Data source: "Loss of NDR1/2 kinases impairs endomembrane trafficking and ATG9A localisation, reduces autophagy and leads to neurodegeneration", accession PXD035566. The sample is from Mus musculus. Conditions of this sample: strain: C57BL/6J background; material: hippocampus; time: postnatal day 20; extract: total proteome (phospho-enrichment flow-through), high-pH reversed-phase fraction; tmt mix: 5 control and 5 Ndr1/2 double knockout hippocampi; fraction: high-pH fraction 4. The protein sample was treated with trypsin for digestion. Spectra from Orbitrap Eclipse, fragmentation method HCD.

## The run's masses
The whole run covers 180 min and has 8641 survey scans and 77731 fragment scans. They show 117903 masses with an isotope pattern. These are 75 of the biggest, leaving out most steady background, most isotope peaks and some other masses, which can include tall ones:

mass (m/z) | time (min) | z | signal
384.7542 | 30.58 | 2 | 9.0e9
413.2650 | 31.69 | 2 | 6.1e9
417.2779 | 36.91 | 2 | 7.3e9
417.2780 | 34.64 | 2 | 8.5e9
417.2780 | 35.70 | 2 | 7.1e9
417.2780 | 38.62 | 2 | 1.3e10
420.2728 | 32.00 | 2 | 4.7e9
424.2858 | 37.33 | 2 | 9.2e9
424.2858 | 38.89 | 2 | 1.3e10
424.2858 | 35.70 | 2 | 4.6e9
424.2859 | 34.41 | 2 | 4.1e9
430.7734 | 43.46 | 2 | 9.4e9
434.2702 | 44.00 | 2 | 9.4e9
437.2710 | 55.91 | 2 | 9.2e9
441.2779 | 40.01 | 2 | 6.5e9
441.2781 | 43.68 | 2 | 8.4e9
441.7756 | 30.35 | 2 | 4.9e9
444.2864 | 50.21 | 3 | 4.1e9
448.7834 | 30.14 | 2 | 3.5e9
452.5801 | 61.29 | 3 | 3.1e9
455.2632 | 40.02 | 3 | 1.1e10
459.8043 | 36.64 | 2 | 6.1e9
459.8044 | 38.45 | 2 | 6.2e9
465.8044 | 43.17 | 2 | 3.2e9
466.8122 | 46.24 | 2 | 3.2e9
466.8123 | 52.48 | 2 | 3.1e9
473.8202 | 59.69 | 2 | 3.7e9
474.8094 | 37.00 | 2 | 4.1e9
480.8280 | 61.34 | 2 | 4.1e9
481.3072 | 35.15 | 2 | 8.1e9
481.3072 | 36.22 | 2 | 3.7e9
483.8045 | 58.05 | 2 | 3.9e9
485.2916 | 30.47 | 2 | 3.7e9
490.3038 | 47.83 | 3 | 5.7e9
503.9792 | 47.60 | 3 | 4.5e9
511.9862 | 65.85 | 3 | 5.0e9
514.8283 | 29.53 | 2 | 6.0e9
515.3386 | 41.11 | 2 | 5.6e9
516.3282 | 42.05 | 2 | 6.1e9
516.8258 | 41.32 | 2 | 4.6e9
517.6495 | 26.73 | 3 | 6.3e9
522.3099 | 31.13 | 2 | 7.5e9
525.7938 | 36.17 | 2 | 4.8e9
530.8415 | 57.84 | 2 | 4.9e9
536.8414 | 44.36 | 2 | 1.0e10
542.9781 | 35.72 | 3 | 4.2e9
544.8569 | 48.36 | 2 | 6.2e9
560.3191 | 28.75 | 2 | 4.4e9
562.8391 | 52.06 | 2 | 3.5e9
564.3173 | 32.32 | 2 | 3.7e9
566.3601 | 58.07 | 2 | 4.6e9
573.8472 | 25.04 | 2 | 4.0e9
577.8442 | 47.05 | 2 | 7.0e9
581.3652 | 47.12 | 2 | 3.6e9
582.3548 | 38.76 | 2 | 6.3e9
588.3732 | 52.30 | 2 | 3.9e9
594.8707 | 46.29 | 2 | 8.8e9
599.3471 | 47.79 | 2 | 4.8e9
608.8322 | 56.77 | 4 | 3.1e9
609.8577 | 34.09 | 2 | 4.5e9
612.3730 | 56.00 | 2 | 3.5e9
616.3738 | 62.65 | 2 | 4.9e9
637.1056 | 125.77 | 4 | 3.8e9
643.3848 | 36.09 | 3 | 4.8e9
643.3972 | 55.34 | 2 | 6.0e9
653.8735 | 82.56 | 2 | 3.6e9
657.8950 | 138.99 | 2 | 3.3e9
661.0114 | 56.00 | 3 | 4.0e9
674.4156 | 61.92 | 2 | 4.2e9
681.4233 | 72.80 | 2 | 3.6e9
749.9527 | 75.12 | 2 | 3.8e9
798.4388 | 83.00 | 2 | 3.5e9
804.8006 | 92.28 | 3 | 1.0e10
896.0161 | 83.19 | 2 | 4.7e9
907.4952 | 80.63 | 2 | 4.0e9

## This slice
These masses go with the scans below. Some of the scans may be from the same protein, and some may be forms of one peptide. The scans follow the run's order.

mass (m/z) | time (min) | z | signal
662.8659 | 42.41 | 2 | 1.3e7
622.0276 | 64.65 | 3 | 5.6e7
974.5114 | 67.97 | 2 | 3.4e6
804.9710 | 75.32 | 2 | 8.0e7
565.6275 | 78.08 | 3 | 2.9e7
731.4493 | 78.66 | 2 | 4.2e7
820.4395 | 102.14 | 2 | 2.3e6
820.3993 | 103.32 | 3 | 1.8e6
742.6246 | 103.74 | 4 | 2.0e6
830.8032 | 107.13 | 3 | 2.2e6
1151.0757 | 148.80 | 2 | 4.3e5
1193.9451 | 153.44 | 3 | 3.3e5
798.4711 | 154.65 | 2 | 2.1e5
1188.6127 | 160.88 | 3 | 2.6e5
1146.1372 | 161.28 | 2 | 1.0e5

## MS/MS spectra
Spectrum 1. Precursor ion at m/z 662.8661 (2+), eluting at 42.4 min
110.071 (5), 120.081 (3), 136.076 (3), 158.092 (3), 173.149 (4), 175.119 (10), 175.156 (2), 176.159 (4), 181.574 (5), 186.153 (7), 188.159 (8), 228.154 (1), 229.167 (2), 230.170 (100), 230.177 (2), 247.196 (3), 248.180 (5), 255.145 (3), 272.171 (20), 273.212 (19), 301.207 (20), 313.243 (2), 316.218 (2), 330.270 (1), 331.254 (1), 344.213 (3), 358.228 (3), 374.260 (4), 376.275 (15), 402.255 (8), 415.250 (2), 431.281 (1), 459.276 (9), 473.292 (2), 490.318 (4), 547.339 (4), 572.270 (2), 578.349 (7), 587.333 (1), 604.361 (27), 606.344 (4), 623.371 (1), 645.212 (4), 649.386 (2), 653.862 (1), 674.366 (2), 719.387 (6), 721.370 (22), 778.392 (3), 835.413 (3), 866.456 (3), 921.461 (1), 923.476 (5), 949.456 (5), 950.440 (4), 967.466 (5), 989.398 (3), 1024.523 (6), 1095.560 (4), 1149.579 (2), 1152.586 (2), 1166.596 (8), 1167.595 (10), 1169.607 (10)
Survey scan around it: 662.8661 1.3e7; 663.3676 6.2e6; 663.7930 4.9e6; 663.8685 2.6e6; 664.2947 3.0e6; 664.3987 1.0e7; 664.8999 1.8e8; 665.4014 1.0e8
Peak labels: whole tag at 230.170, y4 at 604.361, b5 at 721.370, b1 at 301.207, a1 at 273.212, y1 at 376.275, b3 at 459.276, b2 at 402.255, a4 at 578.349, y8 at 1024.523, y5 at 719.387, y7 at 923.476, b8 at 949.456, b4 at 606.344, a2 at 374.260, y2 at 490.318, y3 at 547.339, b6 at 778.392, b7 at 835.413, imm. F at 120.081, y6 at 866.456, y2-NH3 at 473.292, a3 at 431.281, a8 at 921.461, prec-H2O^2 at 653.862, y4-NH3 at 587.333
Suggested sequence: [+229.1629]-ATGFDGGNK[+229.1629]
P(correct): 99%
Source protein: THO complex subunit 2 (Thoc2, B1AZI6)

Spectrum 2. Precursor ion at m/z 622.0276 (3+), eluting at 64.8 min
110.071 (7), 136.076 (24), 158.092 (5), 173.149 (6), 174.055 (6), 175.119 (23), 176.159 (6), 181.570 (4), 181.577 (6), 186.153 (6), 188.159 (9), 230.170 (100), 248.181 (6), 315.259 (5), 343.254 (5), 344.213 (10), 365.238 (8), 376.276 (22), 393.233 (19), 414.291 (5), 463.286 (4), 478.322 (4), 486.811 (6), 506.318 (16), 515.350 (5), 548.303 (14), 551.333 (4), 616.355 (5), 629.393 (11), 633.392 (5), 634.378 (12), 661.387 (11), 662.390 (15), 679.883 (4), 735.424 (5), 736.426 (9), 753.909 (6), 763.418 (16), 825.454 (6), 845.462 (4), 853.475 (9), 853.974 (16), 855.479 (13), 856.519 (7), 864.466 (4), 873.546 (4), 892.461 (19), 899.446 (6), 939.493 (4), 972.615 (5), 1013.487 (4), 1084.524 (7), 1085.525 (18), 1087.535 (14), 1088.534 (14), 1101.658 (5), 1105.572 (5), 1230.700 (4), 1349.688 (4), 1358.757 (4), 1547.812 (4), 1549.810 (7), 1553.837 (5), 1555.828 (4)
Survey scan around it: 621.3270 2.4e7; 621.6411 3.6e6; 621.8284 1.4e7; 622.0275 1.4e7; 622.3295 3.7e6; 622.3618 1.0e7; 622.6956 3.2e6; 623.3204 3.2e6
Peak labels: whole tag at 230.170, imm. Y at 136.076, y1 at 376.276, b1 at 393.233, b5 at 892.461, b2 at 506.318, b4 at 763.418, b3 at 634.378, y3-NH3 at 629.393, y10^2 at 736.426, a1 at 365.238, y5-NH3 at 856.519, y6^2 at 486.811, y2-NH3 at 515.350, b7 at 1105.572, y6 at 972.615, a4 at 735.424, prec-NH3^3 at 616.355, y7 at 1101.658, a2 at 478.322, a5 at 864.466, y9 at 1358.757, y8 at 1230.700, y9^2 at 679.883, y7^2 at 551.333, y5 at 873.546
Suggested sequence: [+229.1629]-YLQEEVNINRK[+229.1629]
P(correct): 99%
Source protein: Septin-9 (Septin9, Q80UG5)

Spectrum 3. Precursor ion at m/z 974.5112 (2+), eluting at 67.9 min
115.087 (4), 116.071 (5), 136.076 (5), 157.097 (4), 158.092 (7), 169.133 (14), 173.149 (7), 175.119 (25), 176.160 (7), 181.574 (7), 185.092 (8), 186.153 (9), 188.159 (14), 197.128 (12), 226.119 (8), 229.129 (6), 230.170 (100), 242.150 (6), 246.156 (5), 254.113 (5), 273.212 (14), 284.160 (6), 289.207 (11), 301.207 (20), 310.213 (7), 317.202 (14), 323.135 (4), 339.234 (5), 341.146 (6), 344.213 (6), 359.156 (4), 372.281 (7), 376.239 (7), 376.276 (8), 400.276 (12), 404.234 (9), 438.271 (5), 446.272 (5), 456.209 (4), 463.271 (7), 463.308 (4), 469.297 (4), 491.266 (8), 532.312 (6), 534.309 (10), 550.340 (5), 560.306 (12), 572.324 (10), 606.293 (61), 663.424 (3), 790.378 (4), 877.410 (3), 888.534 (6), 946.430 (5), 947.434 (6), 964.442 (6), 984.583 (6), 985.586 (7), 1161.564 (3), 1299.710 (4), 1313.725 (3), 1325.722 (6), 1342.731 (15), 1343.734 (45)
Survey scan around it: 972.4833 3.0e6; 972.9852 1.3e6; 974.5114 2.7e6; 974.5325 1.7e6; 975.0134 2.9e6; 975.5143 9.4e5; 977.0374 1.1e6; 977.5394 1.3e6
Peak labels: whole tag at 230.170, b4 at 606.293, y1 at 175.119, y13 at 1342.731, b1 at 317.202, a1 at 289.207, b2 at 404.234, b3 at 491.266, y1-NH3 at 158.092, a3 at 463.271, a2 at 376.239, PVL internal at 310.213, y9 isotope at 985.586, SPV internal at 284.160, y2-NH3 at 229.129, b8 at 964.442, b8-H2O isotope at 947.434, y9 at 984.583, b8-H2O at 946.430, y4 at 446.272, PVLQ internal at 438.271, y2 at 246.156, PSSS internal at 359.156, b6 at 790.378, PSSSP internal at 456.209, b7 at 877.410
Suggested sequence: [+229.1629]-SSSDPSSSPVLQTSLAR
P(correct): 99%
Source protein: Importin-4 (Ipo4, Q8VI75)

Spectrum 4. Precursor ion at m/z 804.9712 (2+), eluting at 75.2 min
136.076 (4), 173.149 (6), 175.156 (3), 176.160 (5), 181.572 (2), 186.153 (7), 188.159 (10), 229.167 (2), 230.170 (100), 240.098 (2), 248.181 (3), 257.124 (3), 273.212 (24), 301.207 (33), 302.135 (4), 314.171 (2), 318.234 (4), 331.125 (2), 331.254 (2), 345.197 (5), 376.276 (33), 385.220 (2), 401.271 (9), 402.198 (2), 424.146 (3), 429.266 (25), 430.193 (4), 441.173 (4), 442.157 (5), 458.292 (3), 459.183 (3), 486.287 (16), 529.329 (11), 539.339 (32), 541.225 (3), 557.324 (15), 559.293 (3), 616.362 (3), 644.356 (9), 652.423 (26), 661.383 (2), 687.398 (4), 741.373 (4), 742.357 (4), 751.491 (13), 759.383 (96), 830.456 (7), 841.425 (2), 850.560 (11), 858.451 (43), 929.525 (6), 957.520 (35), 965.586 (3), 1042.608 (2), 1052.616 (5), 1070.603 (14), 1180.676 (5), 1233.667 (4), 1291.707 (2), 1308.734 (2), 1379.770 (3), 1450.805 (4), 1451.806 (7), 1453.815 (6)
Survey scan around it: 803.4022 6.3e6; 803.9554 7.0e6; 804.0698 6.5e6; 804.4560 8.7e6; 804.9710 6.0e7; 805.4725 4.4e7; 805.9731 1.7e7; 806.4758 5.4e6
Peak labels: whole tag at 230.170, b6 at 759.383, b7 at 858.451, b8 at 957.520, y1 at 376.276, b1 at 301.207, y2 at 539.339, y3 at 652.423, b2 at 429.266, a1 at 273.212, b3 at 486.287, b4 at 557.324, b9 at 1070.603, y4 at 751.491, y5 at 850.560, a4 at 529.329, a2 at 401.271, b5 at 644.356, a7 at 830.456, a8 at 929.525, y9 at 1180.676, y7 at 1052.616, b6-NH3 at 742.357, b10 at 1233.667, imm. Y at 136.076, b6-H2O at 741.373, SDV internal at 302.135, a3 at 458.292, y6 at 965.586, a5 at 616.362, QGA internal at 257.124, GASD internal at 331.125, y10 at 1308.734, a9 at 1042.608, DVV internal at 314.171, b7-NH3 at 841.425, y10-NH3 at 1291.707
Suggested sequence: [+229.1629]-AQGASDVVLYK[+229.1629]
P(correct): 99%
Source protein: Phenylalanine--tRNA ligase beta subunit (Farsb, Q9WUA2)

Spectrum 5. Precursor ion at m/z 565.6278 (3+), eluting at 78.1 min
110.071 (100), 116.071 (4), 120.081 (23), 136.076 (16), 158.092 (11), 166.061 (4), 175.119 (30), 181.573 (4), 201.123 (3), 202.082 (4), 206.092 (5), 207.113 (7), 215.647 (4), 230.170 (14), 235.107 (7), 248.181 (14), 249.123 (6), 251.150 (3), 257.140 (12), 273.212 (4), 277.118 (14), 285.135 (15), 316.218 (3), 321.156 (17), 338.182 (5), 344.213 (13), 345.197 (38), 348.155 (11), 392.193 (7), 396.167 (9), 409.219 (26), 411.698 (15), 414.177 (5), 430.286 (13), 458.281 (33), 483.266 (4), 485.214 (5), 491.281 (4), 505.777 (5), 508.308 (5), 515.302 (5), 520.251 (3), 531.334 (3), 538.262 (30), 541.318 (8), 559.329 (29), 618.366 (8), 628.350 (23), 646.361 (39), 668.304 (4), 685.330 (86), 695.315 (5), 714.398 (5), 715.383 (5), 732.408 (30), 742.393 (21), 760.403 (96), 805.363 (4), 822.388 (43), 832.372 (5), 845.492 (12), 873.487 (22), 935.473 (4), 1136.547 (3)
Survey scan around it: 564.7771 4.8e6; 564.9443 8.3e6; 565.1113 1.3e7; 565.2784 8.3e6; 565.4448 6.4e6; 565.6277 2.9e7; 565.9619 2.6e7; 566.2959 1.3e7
Peak labels: imm. H at 110.071, b5 at 760.403, y5 at 685.330, y6 at 822.388, b4 at 646.361, b1 at 345.197, b2 at 458.281, a5 at 732.408, y4 at 538.262, y1 at 175.119, b3 at 559.329, y3 at 409.219, b4-H2O at 628.350, imm. F at 120.081, b6 at 873.487, b5-H2O at 742.393, y2-NH3 at 321.156, imm. Y at 136.076, HF internal at 285.135, y6^2 at 411.698, whole tag at 230.170, FE internal at 277.118, a2 at 430.286, a6 at 845.492, HF-CO internal at 257.140, FEA internal at 348.155, y1-NH3 at 158.092, HFE-H2O internal at 396.167, a4 at 618.366, b3-H2O at 541.318, y3-NH3 at 392.193, AY internal at 235.107, AY-CO internal at 207.113, FE-CO internal at 249.123, y2 at 338.182, HFE internal at 414.177, HFEA internal at 485.214, b7^2 at 505.777, y5-NH3 at 668.304, y6-NH3 at 805.363, SN internal at 202.082, y7 at 935.473, y4-H2O at 520.251, IH internal at 251.150, a3 at 531.334, y9 at 1136.547
Suggested sequence: [+229.1629]-DITSNIHFEAYR
P(correct): 99%
Source protein: Septin-9 (Septin9, Q80UG5)

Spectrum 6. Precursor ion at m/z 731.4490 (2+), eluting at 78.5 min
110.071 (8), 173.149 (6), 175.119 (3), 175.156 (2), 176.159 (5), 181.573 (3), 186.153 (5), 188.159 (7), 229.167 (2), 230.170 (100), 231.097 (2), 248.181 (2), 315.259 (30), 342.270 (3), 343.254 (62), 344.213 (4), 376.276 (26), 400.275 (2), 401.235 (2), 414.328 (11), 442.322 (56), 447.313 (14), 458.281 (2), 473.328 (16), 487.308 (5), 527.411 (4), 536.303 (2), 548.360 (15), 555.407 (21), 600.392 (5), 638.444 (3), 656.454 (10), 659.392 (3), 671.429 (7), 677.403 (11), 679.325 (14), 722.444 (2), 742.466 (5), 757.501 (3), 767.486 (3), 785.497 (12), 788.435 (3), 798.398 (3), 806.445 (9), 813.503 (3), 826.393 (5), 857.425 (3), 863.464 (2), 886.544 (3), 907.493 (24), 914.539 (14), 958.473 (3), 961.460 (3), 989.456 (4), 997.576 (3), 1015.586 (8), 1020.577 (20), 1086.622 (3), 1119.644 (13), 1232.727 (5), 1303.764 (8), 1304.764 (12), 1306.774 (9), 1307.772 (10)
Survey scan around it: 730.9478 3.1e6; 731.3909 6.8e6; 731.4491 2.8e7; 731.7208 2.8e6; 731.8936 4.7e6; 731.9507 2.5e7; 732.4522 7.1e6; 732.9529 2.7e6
Peak labels: whole tag at 230.170, b1 at 343.254, b2 at 442.322, a1 at 315.259, y1 at 376.276, y6 at 907.493, b3 at 555.407, y7 at 1020.577, y3 at 548.360, y2 at 447.313, b6 at 914.539, y8 at 1119.644, b5 at 785.497, y4 at 677.403, a2 at 414.328, b4 at 656.454, y5 at 806.445, b7 at 1015.586, a3 at 527.411, a5 at 757.501, b5-H2O at 767.486, a6 at 886.544, b8 at 1086.622, b4-H2O at 638.444, b7-H2O at 997.576, y5-H2O at 788.435, y4-H2O at 659.392, TE internal at 231.097, prec-H2O^2 at 722.444
Suggested sequence: [+229.1629]-LVITEETAK[+229.1629]
P(correct): 99%
Source protein: Phenylalanine--tRNA ligase beta subunit (Farsb, Q9WUA2)

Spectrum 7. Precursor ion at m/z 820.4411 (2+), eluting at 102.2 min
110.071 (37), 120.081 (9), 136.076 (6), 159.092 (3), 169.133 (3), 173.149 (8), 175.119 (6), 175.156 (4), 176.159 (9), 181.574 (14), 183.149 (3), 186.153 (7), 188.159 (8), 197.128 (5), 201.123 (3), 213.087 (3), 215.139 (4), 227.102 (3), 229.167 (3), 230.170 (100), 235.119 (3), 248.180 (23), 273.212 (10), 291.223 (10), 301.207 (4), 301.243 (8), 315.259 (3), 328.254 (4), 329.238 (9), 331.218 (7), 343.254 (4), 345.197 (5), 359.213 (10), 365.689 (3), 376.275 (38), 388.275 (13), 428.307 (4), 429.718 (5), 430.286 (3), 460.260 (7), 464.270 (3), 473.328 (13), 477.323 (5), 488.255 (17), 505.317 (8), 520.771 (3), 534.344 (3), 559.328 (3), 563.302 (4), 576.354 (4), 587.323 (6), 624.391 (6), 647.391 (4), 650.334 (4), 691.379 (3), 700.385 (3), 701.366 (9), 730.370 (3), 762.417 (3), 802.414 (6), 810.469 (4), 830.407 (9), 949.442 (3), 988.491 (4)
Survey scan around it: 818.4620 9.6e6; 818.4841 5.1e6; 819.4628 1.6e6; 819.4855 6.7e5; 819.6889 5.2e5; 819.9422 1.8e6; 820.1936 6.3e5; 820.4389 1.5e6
Peak labels: whole tag at 230.170, y1 at 376.275, b2 at 488.255, b1 at 359.213, imm. F at 120.081, b5 at 830.407, b4 at 701.366, a2 at 460.260, a1 at 331.218, y3 at 624.391, b3 at 587.323, a5 at 802.414, y2 at 477.323, y4 at 810.469, imm. W at 159.092, a3 at 559.328
Suggested sequence: [+229.1629]-EEVNEWFTK[+229.1629]
P(correct): 99%
Source protein: mRNA turnover protein 4 homolog (Mrto4, Q9D0I8)

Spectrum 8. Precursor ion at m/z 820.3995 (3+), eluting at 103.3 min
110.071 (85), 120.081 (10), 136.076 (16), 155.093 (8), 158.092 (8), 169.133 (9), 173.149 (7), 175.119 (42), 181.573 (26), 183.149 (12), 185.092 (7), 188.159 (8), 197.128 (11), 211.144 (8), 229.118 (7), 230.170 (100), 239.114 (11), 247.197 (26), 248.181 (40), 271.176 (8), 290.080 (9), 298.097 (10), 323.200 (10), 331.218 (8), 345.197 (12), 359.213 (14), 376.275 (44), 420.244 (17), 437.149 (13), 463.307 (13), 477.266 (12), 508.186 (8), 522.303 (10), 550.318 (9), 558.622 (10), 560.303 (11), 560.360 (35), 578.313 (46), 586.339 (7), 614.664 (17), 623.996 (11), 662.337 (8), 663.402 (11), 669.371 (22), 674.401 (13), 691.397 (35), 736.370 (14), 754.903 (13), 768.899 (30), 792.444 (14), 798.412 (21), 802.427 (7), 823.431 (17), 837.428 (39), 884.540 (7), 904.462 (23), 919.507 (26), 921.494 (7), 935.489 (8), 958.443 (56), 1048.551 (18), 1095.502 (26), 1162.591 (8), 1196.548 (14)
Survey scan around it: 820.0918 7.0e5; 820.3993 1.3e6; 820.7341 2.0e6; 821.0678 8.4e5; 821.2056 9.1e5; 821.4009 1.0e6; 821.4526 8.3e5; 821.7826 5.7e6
Peak labels: whole tag at 230.170, imm. H at 110.071, y7 at 958.443, b3 at 578.313, y1 at 175.119, b4 at 691.397, b6 at 919.507, y8 at 1095.502, y5 at 669.371, y6 at 798.412, b7 at 1048.551, b1 at 420.244, imm. Y at 136.076, y9 at 1196.548, C[+57.0215]EF internal at 437.149, b2 at 477.266, TH internal at 239.114, a4 at 663.402, b3-H2O at 560.303, HC[+57.0215] internal at 298.097, imm. F at 120.081, y4 at 522.303, C[+57.0215]E internal at 290.080, a3 at 550.318, y1-NH3 at 158.092, C[+57.0215]EFA internal at 508.186, y2-NH3 at 271.176, b8 at 1162.591, EV internal at 229.118, b5-H2O at 802.427
Suggested sequence: [+229.1629]-W[+3.9949]GTIEVENTTHC[+57.0215]EFAYLR
P(correct): 90%
Source protein: Septin-9 (Septin9, Q80UG5)

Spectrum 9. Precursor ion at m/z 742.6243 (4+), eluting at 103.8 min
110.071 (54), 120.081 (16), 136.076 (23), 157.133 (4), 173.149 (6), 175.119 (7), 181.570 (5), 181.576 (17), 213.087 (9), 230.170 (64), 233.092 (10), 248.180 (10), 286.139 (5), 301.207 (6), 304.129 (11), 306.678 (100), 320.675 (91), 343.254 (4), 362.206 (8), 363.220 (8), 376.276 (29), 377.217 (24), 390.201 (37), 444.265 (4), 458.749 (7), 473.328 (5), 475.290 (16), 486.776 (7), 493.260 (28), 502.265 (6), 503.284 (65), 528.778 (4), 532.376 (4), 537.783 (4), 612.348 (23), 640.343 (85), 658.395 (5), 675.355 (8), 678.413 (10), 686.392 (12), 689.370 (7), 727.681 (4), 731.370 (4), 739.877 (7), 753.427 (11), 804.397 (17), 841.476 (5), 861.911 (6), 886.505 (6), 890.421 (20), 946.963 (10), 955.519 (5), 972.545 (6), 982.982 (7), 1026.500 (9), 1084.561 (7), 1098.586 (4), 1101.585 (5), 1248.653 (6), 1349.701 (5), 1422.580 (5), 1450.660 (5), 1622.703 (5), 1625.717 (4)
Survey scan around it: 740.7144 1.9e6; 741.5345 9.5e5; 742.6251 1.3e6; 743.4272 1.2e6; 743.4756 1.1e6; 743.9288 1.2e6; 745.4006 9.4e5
Peak labels: b3^2 at 320.675, b3 at 640.343, b2 at 503.284, whole tag at 230.170, imm. H at 110.071, b1 at 390.201, y1 at 376.276, b6-H2O^2 at 493.260, b4^2 at 377.217, imm. Y at 136.076, a3 at 612.348, y12^2 at 890.421, y10^2 at 804.397, a2 at 475.290, imm. F at 120.081, b4 at 753.427, y13^2 at 946.963, y3-NH3 at 678.413, a1 at 362.206, y8^2 at 675.355, y5^2 at 486.776, b5^2 at 458.749, y6-NH3 at 1084.561, y9^2 at 739.877, y5 at 972.545, y7 at 1248.653, y11^2 at 861.911, b6^2 at 502.265, y5-NH3 at 955.519, y8 at 1349.701, y6 at 1101.585, LGD internal at 286.139, y4-NH3 at 841.476, b7-H2O^2 at 528.778, y9-NH3^2 at 731.370, y2 at 532.376, b7^2 at 537.783
Suggested sequence: [+229.1629]-C[+57.0215]LHIYSALGDEETFENYYRK[+229.1629] selected as M+1
P(correct): 99%
Source protein: Exocyst complex component 6 (Exoc6, Q8R313)

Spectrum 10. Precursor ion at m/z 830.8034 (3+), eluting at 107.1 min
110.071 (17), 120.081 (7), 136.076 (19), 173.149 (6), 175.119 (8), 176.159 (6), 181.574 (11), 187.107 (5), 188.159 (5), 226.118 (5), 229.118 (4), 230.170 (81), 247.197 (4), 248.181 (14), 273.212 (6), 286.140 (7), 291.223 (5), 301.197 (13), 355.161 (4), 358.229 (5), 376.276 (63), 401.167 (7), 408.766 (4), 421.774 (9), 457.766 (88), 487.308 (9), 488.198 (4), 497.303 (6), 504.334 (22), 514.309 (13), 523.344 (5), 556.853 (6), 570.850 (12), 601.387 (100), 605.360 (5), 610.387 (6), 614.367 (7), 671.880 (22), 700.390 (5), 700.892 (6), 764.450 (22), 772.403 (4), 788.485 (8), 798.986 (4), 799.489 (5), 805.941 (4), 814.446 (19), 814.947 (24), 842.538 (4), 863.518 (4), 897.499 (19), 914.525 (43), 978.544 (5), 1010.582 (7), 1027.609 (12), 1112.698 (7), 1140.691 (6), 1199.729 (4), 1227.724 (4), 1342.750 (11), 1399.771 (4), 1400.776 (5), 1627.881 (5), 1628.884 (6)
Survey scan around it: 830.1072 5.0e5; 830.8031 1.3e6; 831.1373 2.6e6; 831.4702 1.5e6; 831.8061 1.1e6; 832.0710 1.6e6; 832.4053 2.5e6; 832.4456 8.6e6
Peak labels: y3 at 601.387, b6^2 at 457.766, whole tag at 230.170, y1 at 376.276, b6 at 914.525, b13^2 isotope at 814.947, y2 at 504.334, y4 at 764.450, b10^2 at 671.880, imm. Y at 136.076, b13^2 at 814.446, b6-NH3 at 897.499, y3^2 at 301.197, b7^2 at 514.309, b8^2 at 570.850, b7 at 1027.609, b10 at 1342.750, y2-NH3 at 487.308, b9^2 at 614.367, b7-NH3 at 1010.582, a8 at 1112.698, N[+0.9840]GID internal at 401.167, N[+0.9840]GI internal at 286.140, b11^2 isotope at 700.892, b2-NH3 at 497.303, b13 isotope at 1628.884, b8 at 1140.691, b3-NH3 at 610.387, b13 at 1627.881, y6 at 978.544, b9-H2O^2 at 605.360, PQ internal at 226.118, b11 isotope at 1400.776, b1 at 358.229, b11^2 at 700.390, DL internal at 229.118, b9 at 1227.724, y5 at 863.518, b11 at 1399.771, a9 at 1199.729
Suggested sequence: [+229.1629]-QRITADLLSN[+0.9840]GIDVYPQK[+229.1629]
P(correct): 99%
Source protein: Septin-9 (Septin9, Q80UG5)

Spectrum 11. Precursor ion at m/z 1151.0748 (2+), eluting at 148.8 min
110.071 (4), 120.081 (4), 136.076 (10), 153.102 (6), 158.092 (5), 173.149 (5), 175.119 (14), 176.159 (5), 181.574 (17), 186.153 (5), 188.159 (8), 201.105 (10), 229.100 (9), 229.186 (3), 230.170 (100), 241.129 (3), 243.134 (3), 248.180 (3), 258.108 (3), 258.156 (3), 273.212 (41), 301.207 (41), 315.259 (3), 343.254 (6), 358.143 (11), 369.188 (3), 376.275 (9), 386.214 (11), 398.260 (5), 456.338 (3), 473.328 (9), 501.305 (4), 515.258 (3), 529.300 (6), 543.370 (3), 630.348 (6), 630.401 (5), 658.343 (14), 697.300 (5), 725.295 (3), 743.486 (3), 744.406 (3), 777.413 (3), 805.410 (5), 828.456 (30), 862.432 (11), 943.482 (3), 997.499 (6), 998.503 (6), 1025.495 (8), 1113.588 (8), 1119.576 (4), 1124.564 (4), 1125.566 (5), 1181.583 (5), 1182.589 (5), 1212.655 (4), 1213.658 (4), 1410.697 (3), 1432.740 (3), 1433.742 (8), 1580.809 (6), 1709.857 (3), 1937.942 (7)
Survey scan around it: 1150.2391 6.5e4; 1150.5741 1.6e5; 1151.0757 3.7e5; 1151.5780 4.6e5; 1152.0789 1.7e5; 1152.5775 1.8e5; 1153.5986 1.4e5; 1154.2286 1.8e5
Peak labels: whole tag at 230.170, a1 at 273.212, b1 at 301.207, y7-CH4SO at 828.456, b4 at 658.343, y1 at 175.119, b6 at 862.432, PME internal at 358.143, y3-CH4SO at 386.214, imm. Y at 136.076, b7 at 1025.495, y10-CH4SO at 1113.588, a7 isotope at 998.503, a4 at 630.348, b3 at 529.300, a7 at 997.499, b9 isotope at 1182.589, b5 at 805.410, y1-NH3 at 158.092, b2 at 398.260, b8 isotope at 1125.566, b9 at 1181.583, imm. F at 120.081, b8 at 1124.564, a3 at 501.305, y11-CH4SO isotope at 1213.658, y11-CH4SO at 1212.655, a5 at 777.413, y2-CH4SO at 258.156, y4-CH4SO at 515.258, y8-CH4SO at 943.482, y13-CH4SO at 1432.740, PMEFGY internal at 725.295
Suggested sequence: [+229.1629]-APMEFGYVGIDSILEQM[+15.9949]R
P(correct): 99%
Source protein: Septin-9 (Septin9, Q80UG5)

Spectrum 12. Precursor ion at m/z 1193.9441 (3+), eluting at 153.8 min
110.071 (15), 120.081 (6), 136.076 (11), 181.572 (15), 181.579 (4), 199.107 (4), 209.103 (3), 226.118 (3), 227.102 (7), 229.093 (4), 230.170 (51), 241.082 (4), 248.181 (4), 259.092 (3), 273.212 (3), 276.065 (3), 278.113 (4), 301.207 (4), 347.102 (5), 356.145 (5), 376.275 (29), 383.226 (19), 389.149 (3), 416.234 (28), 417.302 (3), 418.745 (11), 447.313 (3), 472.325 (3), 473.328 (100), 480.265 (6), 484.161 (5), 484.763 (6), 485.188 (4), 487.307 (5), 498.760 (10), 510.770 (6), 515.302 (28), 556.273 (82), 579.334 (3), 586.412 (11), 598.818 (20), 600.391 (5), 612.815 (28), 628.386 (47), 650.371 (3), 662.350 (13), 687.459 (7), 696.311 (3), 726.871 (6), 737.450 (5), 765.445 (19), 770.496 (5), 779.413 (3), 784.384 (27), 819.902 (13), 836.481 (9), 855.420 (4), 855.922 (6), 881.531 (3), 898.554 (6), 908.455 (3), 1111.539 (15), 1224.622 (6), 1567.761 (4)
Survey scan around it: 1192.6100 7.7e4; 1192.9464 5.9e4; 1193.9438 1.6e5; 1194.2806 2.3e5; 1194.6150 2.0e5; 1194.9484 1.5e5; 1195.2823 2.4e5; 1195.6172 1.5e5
Peak labels: y2 at 473.328, b8^2 at 556.273, whole tag at 230.170, b4 at 628.386, y1 at 376.275, b3 at 515.302, b2 at 416.234, b9^2 at 612.815, b12^2 at 784.384, b5 at 765.445, b5^2 at 383.226, imm. H at 110.071, b8 at 1111.539, b13^2 at 819.902, b10^2 at 662.350, b6^2 at 418.745, imm. Y at 136.076, y3 at 586.412, b7^2 at 498.760, b6 at 836.481, y4 at 687.459, y6-CH4SO at 898.554, b11^2 at 726.871, b9 at 1224.622, b14^2 isotope at 855.922, a3 at 487.307, HAC[+57.0215]D internal at 484.161, AC[+57.0215]D internal at 347.102, y5-CH4SO at 770.496, a4 at 600.391, a5 at 737.450, b12 at 1567.761, b1 at 301.207, YN internal at 278.113, NN internal at 229.093, b14^2 at 855.420, C[+57.0215]D internal at 276.065, C[+57.0215]DI internal at 389.149, HA internal at 209.103, a1 at 273.212
Suggested sequence: [+229.1629]-ADVIHAC[+57.0215]DIVEDAAIAYGYNNIQM[+15.9949]TLPK[+229.1629]
P(correct): 99%
Source protein: Phenylalanine--tRNA ligase beta subunit (Farsb, Q9WUA2)

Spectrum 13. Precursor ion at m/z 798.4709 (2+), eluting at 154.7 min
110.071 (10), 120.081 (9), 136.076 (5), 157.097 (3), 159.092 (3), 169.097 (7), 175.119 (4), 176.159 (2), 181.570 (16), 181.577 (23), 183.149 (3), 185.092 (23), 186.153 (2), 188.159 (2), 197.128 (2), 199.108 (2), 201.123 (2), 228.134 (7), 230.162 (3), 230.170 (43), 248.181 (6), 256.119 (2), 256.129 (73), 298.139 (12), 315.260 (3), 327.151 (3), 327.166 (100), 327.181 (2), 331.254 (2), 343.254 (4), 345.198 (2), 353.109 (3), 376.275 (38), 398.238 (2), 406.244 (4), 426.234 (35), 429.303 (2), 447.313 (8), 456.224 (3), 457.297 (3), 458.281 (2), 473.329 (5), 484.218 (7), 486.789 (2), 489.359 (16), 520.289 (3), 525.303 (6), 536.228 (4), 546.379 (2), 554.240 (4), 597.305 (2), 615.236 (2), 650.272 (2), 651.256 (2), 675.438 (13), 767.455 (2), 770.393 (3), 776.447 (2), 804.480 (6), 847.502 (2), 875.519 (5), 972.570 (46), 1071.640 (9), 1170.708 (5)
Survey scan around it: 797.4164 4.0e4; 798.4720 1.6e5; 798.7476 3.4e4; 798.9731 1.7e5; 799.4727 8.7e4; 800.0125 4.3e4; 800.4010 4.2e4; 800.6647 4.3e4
Peak labels: b4 at 327.166, b3 at 256.129, y6 at 972.570, whole tag at 230.170, y1 at 376.275, b5 at 426.234, b2 at 185.092, y2 at 489.359, y3 at 675.438, PAE internal at 298.139, y7 at 1071.640, PAEW internal at 484.218, PA internal at 169.097, a3 at 228.134, y4 at 804.480, b6 at 525.303, y5 at 875.519, y8 at 1170.708, a2 at 157.097, imm. W at 159.092, VP internal at 197.128, PAEWI internal at 597.305, y6^2 at 486.789, a5 at 398.238
Suggested sequence: [+42.0106]-AAAAVVVPAEWIK[+229.1629]
P(correct): 99%
Source protein: THO complex subunit 2 (Thoc2, B1AZI6)

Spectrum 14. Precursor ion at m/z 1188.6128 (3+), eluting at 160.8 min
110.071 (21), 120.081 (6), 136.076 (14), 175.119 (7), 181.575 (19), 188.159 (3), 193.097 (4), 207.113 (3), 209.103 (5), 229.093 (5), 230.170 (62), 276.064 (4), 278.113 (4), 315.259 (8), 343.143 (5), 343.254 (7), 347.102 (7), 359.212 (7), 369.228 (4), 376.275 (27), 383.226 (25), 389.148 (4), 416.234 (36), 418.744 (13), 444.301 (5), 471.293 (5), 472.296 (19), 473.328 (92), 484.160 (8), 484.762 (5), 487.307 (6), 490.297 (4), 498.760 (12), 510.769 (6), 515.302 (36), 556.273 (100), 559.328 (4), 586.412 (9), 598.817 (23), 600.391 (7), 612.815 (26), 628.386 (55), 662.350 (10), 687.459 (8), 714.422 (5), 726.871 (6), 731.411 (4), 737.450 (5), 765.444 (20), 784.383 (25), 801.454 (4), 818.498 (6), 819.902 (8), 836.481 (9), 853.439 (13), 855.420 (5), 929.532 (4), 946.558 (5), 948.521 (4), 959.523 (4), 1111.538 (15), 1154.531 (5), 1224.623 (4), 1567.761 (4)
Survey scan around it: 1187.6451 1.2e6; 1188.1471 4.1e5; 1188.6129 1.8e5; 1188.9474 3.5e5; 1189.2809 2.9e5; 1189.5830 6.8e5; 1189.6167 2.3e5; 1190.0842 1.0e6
Relative to scan 12, the neutral mass is about 15.99 Da lighter. Shared peaks include that scan's b12, b12^2, b13^2, b14^2, y1, y2, y3 and y4.
Peak labels: b8^2 at 556.273, y2 at 473.328, whole tag at 230.170, b4 at 628.386, b3 at 515.302, b2 at 416.234, y1 at 376.275, b9^2 at 612.815, b5^2 at 383.226, b12^2 at 784.383, imm. H at 110.071, b5 at 765.444, b8 at 1111.538, imm. Y at 136.076, b6^2 at 418.744, b7^2 at 498.760, b10^2 at 662.350, b6 at 836.481, y3 at 586.412, y4 at 687.459, HAC[+57.0215]D internal at 484.160, b13^2 at 819.902, AC[+57.0215]D internal at 347.102, a4 at 600.391, a3 at 487.307, b11^2 at 726.871, y5 at 818.498, NN internal at 229.093, y6 at 946.558, a5 at 737.450, b14^2 at 855.420, HA internal at 209.103, b9 at 1224.623, YN internal at 278.113, C[+57.0215]D internal at 276.064, b12 at 1567.761, C[+57.0215]DI internal at 389.148, y6-NH3 at 929.532
Suggested sequence: [+229.1629]-ADVIHAC[+57.0215]DIVEDAAIAYGYNNIQMTLPK[+229.1629]
P(correct): 99%
Source protein: Phenylalanine--tRNA ligase beta subunit (Farsb, Q9WUA2)
Probable co-eluting peptide: [+229.1629]-IEIESFFEGEDFSETLTR/2 at m/z 1189.58, with y1 at 175.119, b2 at 472.296, y4 at 490.297, b4 at 714.422, b5 at 801.454, y7 at 853.439, b6 at 948.521, y10 at 1154.531

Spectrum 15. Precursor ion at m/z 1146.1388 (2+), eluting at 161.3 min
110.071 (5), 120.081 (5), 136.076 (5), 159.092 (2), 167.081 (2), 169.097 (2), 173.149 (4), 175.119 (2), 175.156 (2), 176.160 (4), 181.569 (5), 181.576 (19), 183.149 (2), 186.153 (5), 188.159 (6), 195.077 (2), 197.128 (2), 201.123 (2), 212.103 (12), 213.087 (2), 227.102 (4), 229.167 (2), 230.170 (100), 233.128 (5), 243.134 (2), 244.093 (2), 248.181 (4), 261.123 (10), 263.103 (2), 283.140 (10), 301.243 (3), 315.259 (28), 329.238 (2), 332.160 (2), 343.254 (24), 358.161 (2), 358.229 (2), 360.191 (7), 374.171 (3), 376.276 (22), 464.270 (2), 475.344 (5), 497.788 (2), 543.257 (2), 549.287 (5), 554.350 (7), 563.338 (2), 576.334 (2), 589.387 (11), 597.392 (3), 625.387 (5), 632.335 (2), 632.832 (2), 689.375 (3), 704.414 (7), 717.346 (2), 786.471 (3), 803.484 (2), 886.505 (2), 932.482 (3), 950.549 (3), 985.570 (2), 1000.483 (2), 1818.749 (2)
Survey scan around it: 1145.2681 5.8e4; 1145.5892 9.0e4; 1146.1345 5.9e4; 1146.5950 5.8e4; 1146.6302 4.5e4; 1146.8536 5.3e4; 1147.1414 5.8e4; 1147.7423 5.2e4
Peak labels: whole tag at 230.170, a1 at 315.259, b1 at 343.254, y1 at 376.276, y3 at 589.387, PNA internal at 283.140, PYV internal at 360.191, y4 at 704.414, b3 at 554.350, b4 at 625.387, imm. F at 120.081, imm. Y at 136.076, y2 at 475.344, y6 at 950.549, a4 at 597.392, LED internal at 358.161, PNAPY internal at 543.257, y5 at 803.484, PYVLED internal at 717.346, APY internal at 332.160
Suggested sequence: [+229.1629]-IPNAPYVLEDFVDNVK[+229.1629]
P(correct): 99%
Source protein: AP-4 complex subunit beta-1 (Ap4b1, Q9WV76)

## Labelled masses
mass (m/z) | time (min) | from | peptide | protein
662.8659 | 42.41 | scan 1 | [+229.1629]-ATGFDGGNK[+229.1629] | Thoc2
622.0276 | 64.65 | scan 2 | [+229.1629]-YLQEEVNINRK[+229.1629] | Septin9
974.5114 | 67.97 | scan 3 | [+229.1629]-SSSDPSSSPVLQTSLAR | Ipo4
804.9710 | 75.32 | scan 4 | [+229.1629]-AQGASDVVLYK[+229.1629] | Farsb
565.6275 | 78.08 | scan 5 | [+229.1629]-DITSNIHFEAYR | Septin9
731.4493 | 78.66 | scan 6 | [+229.1629]-LVITEETAK[+229.1629] | Farsb
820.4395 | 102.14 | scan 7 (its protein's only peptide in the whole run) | [+229.1629]-EEVNEWFTK[+229.1629] | Mrto4 (rests on one peptide)
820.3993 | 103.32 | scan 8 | [+229.1629]-W[+3.9949]GTIEVENTTHC[+57.0215]EFAYLR | Septin9
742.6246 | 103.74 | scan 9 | [+229.1629]-C[+57.0215]LHIYSALGDEETFENYYRK[+229.1629] selected as M+1 | Exoc6
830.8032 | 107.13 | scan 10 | [+229.1629]-QRITADLLSN[+0.9840]GIDVYPQK[+229.1629] | Septin9
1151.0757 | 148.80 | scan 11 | [+229.1629]-APMEFGYVGIDSILEQM[+15.9949]R | Septin9
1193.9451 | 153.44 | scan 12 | [+229.1629]-ADVIHAC[+57.0215]DIVEDAAIAYGYNNIQM[+15.9949]TLPK[+229.1629] | Farsb
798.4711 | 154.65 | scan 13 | [+42.0106]-AAAAVVVPAEWIK[+229.1629] | Thoc2
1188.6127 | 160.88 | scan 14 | [+229.1629]-ADVIHAC[+57.0215]DIVEDAAIAYGYNNIQMTLPK[+229.1629] | Farsb
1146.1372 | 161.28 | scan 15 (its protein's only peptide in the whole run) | [+229.1629]-IPNAPYVLEDFVDNVK[+229.1629] | Ap4b1 (rests on one peptide)

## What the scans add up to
- Scans 1 and 13: 2 peptides of THO complex subunit 2 (Thoc2, B1AZI6). These scans cover residues 2-14 and 1076-1084 of its 1594 residues.
- Scans 2, 5, 8, 10 and 11: 5 peptides of Septin-9 (Septin9, Q80UG5). These scans cover residues 270-287, 388-398, 457-474, 518-535 and 548-559 of its 583 residues.
- Scans 4, 6, 12 and 14: 3 peptides of Phenylalanine--tRNA ligase beta subunit (Farsb, Q9WUA2). These scans cover residues 54-64, 108-116 and 356-383 of its 589 residues.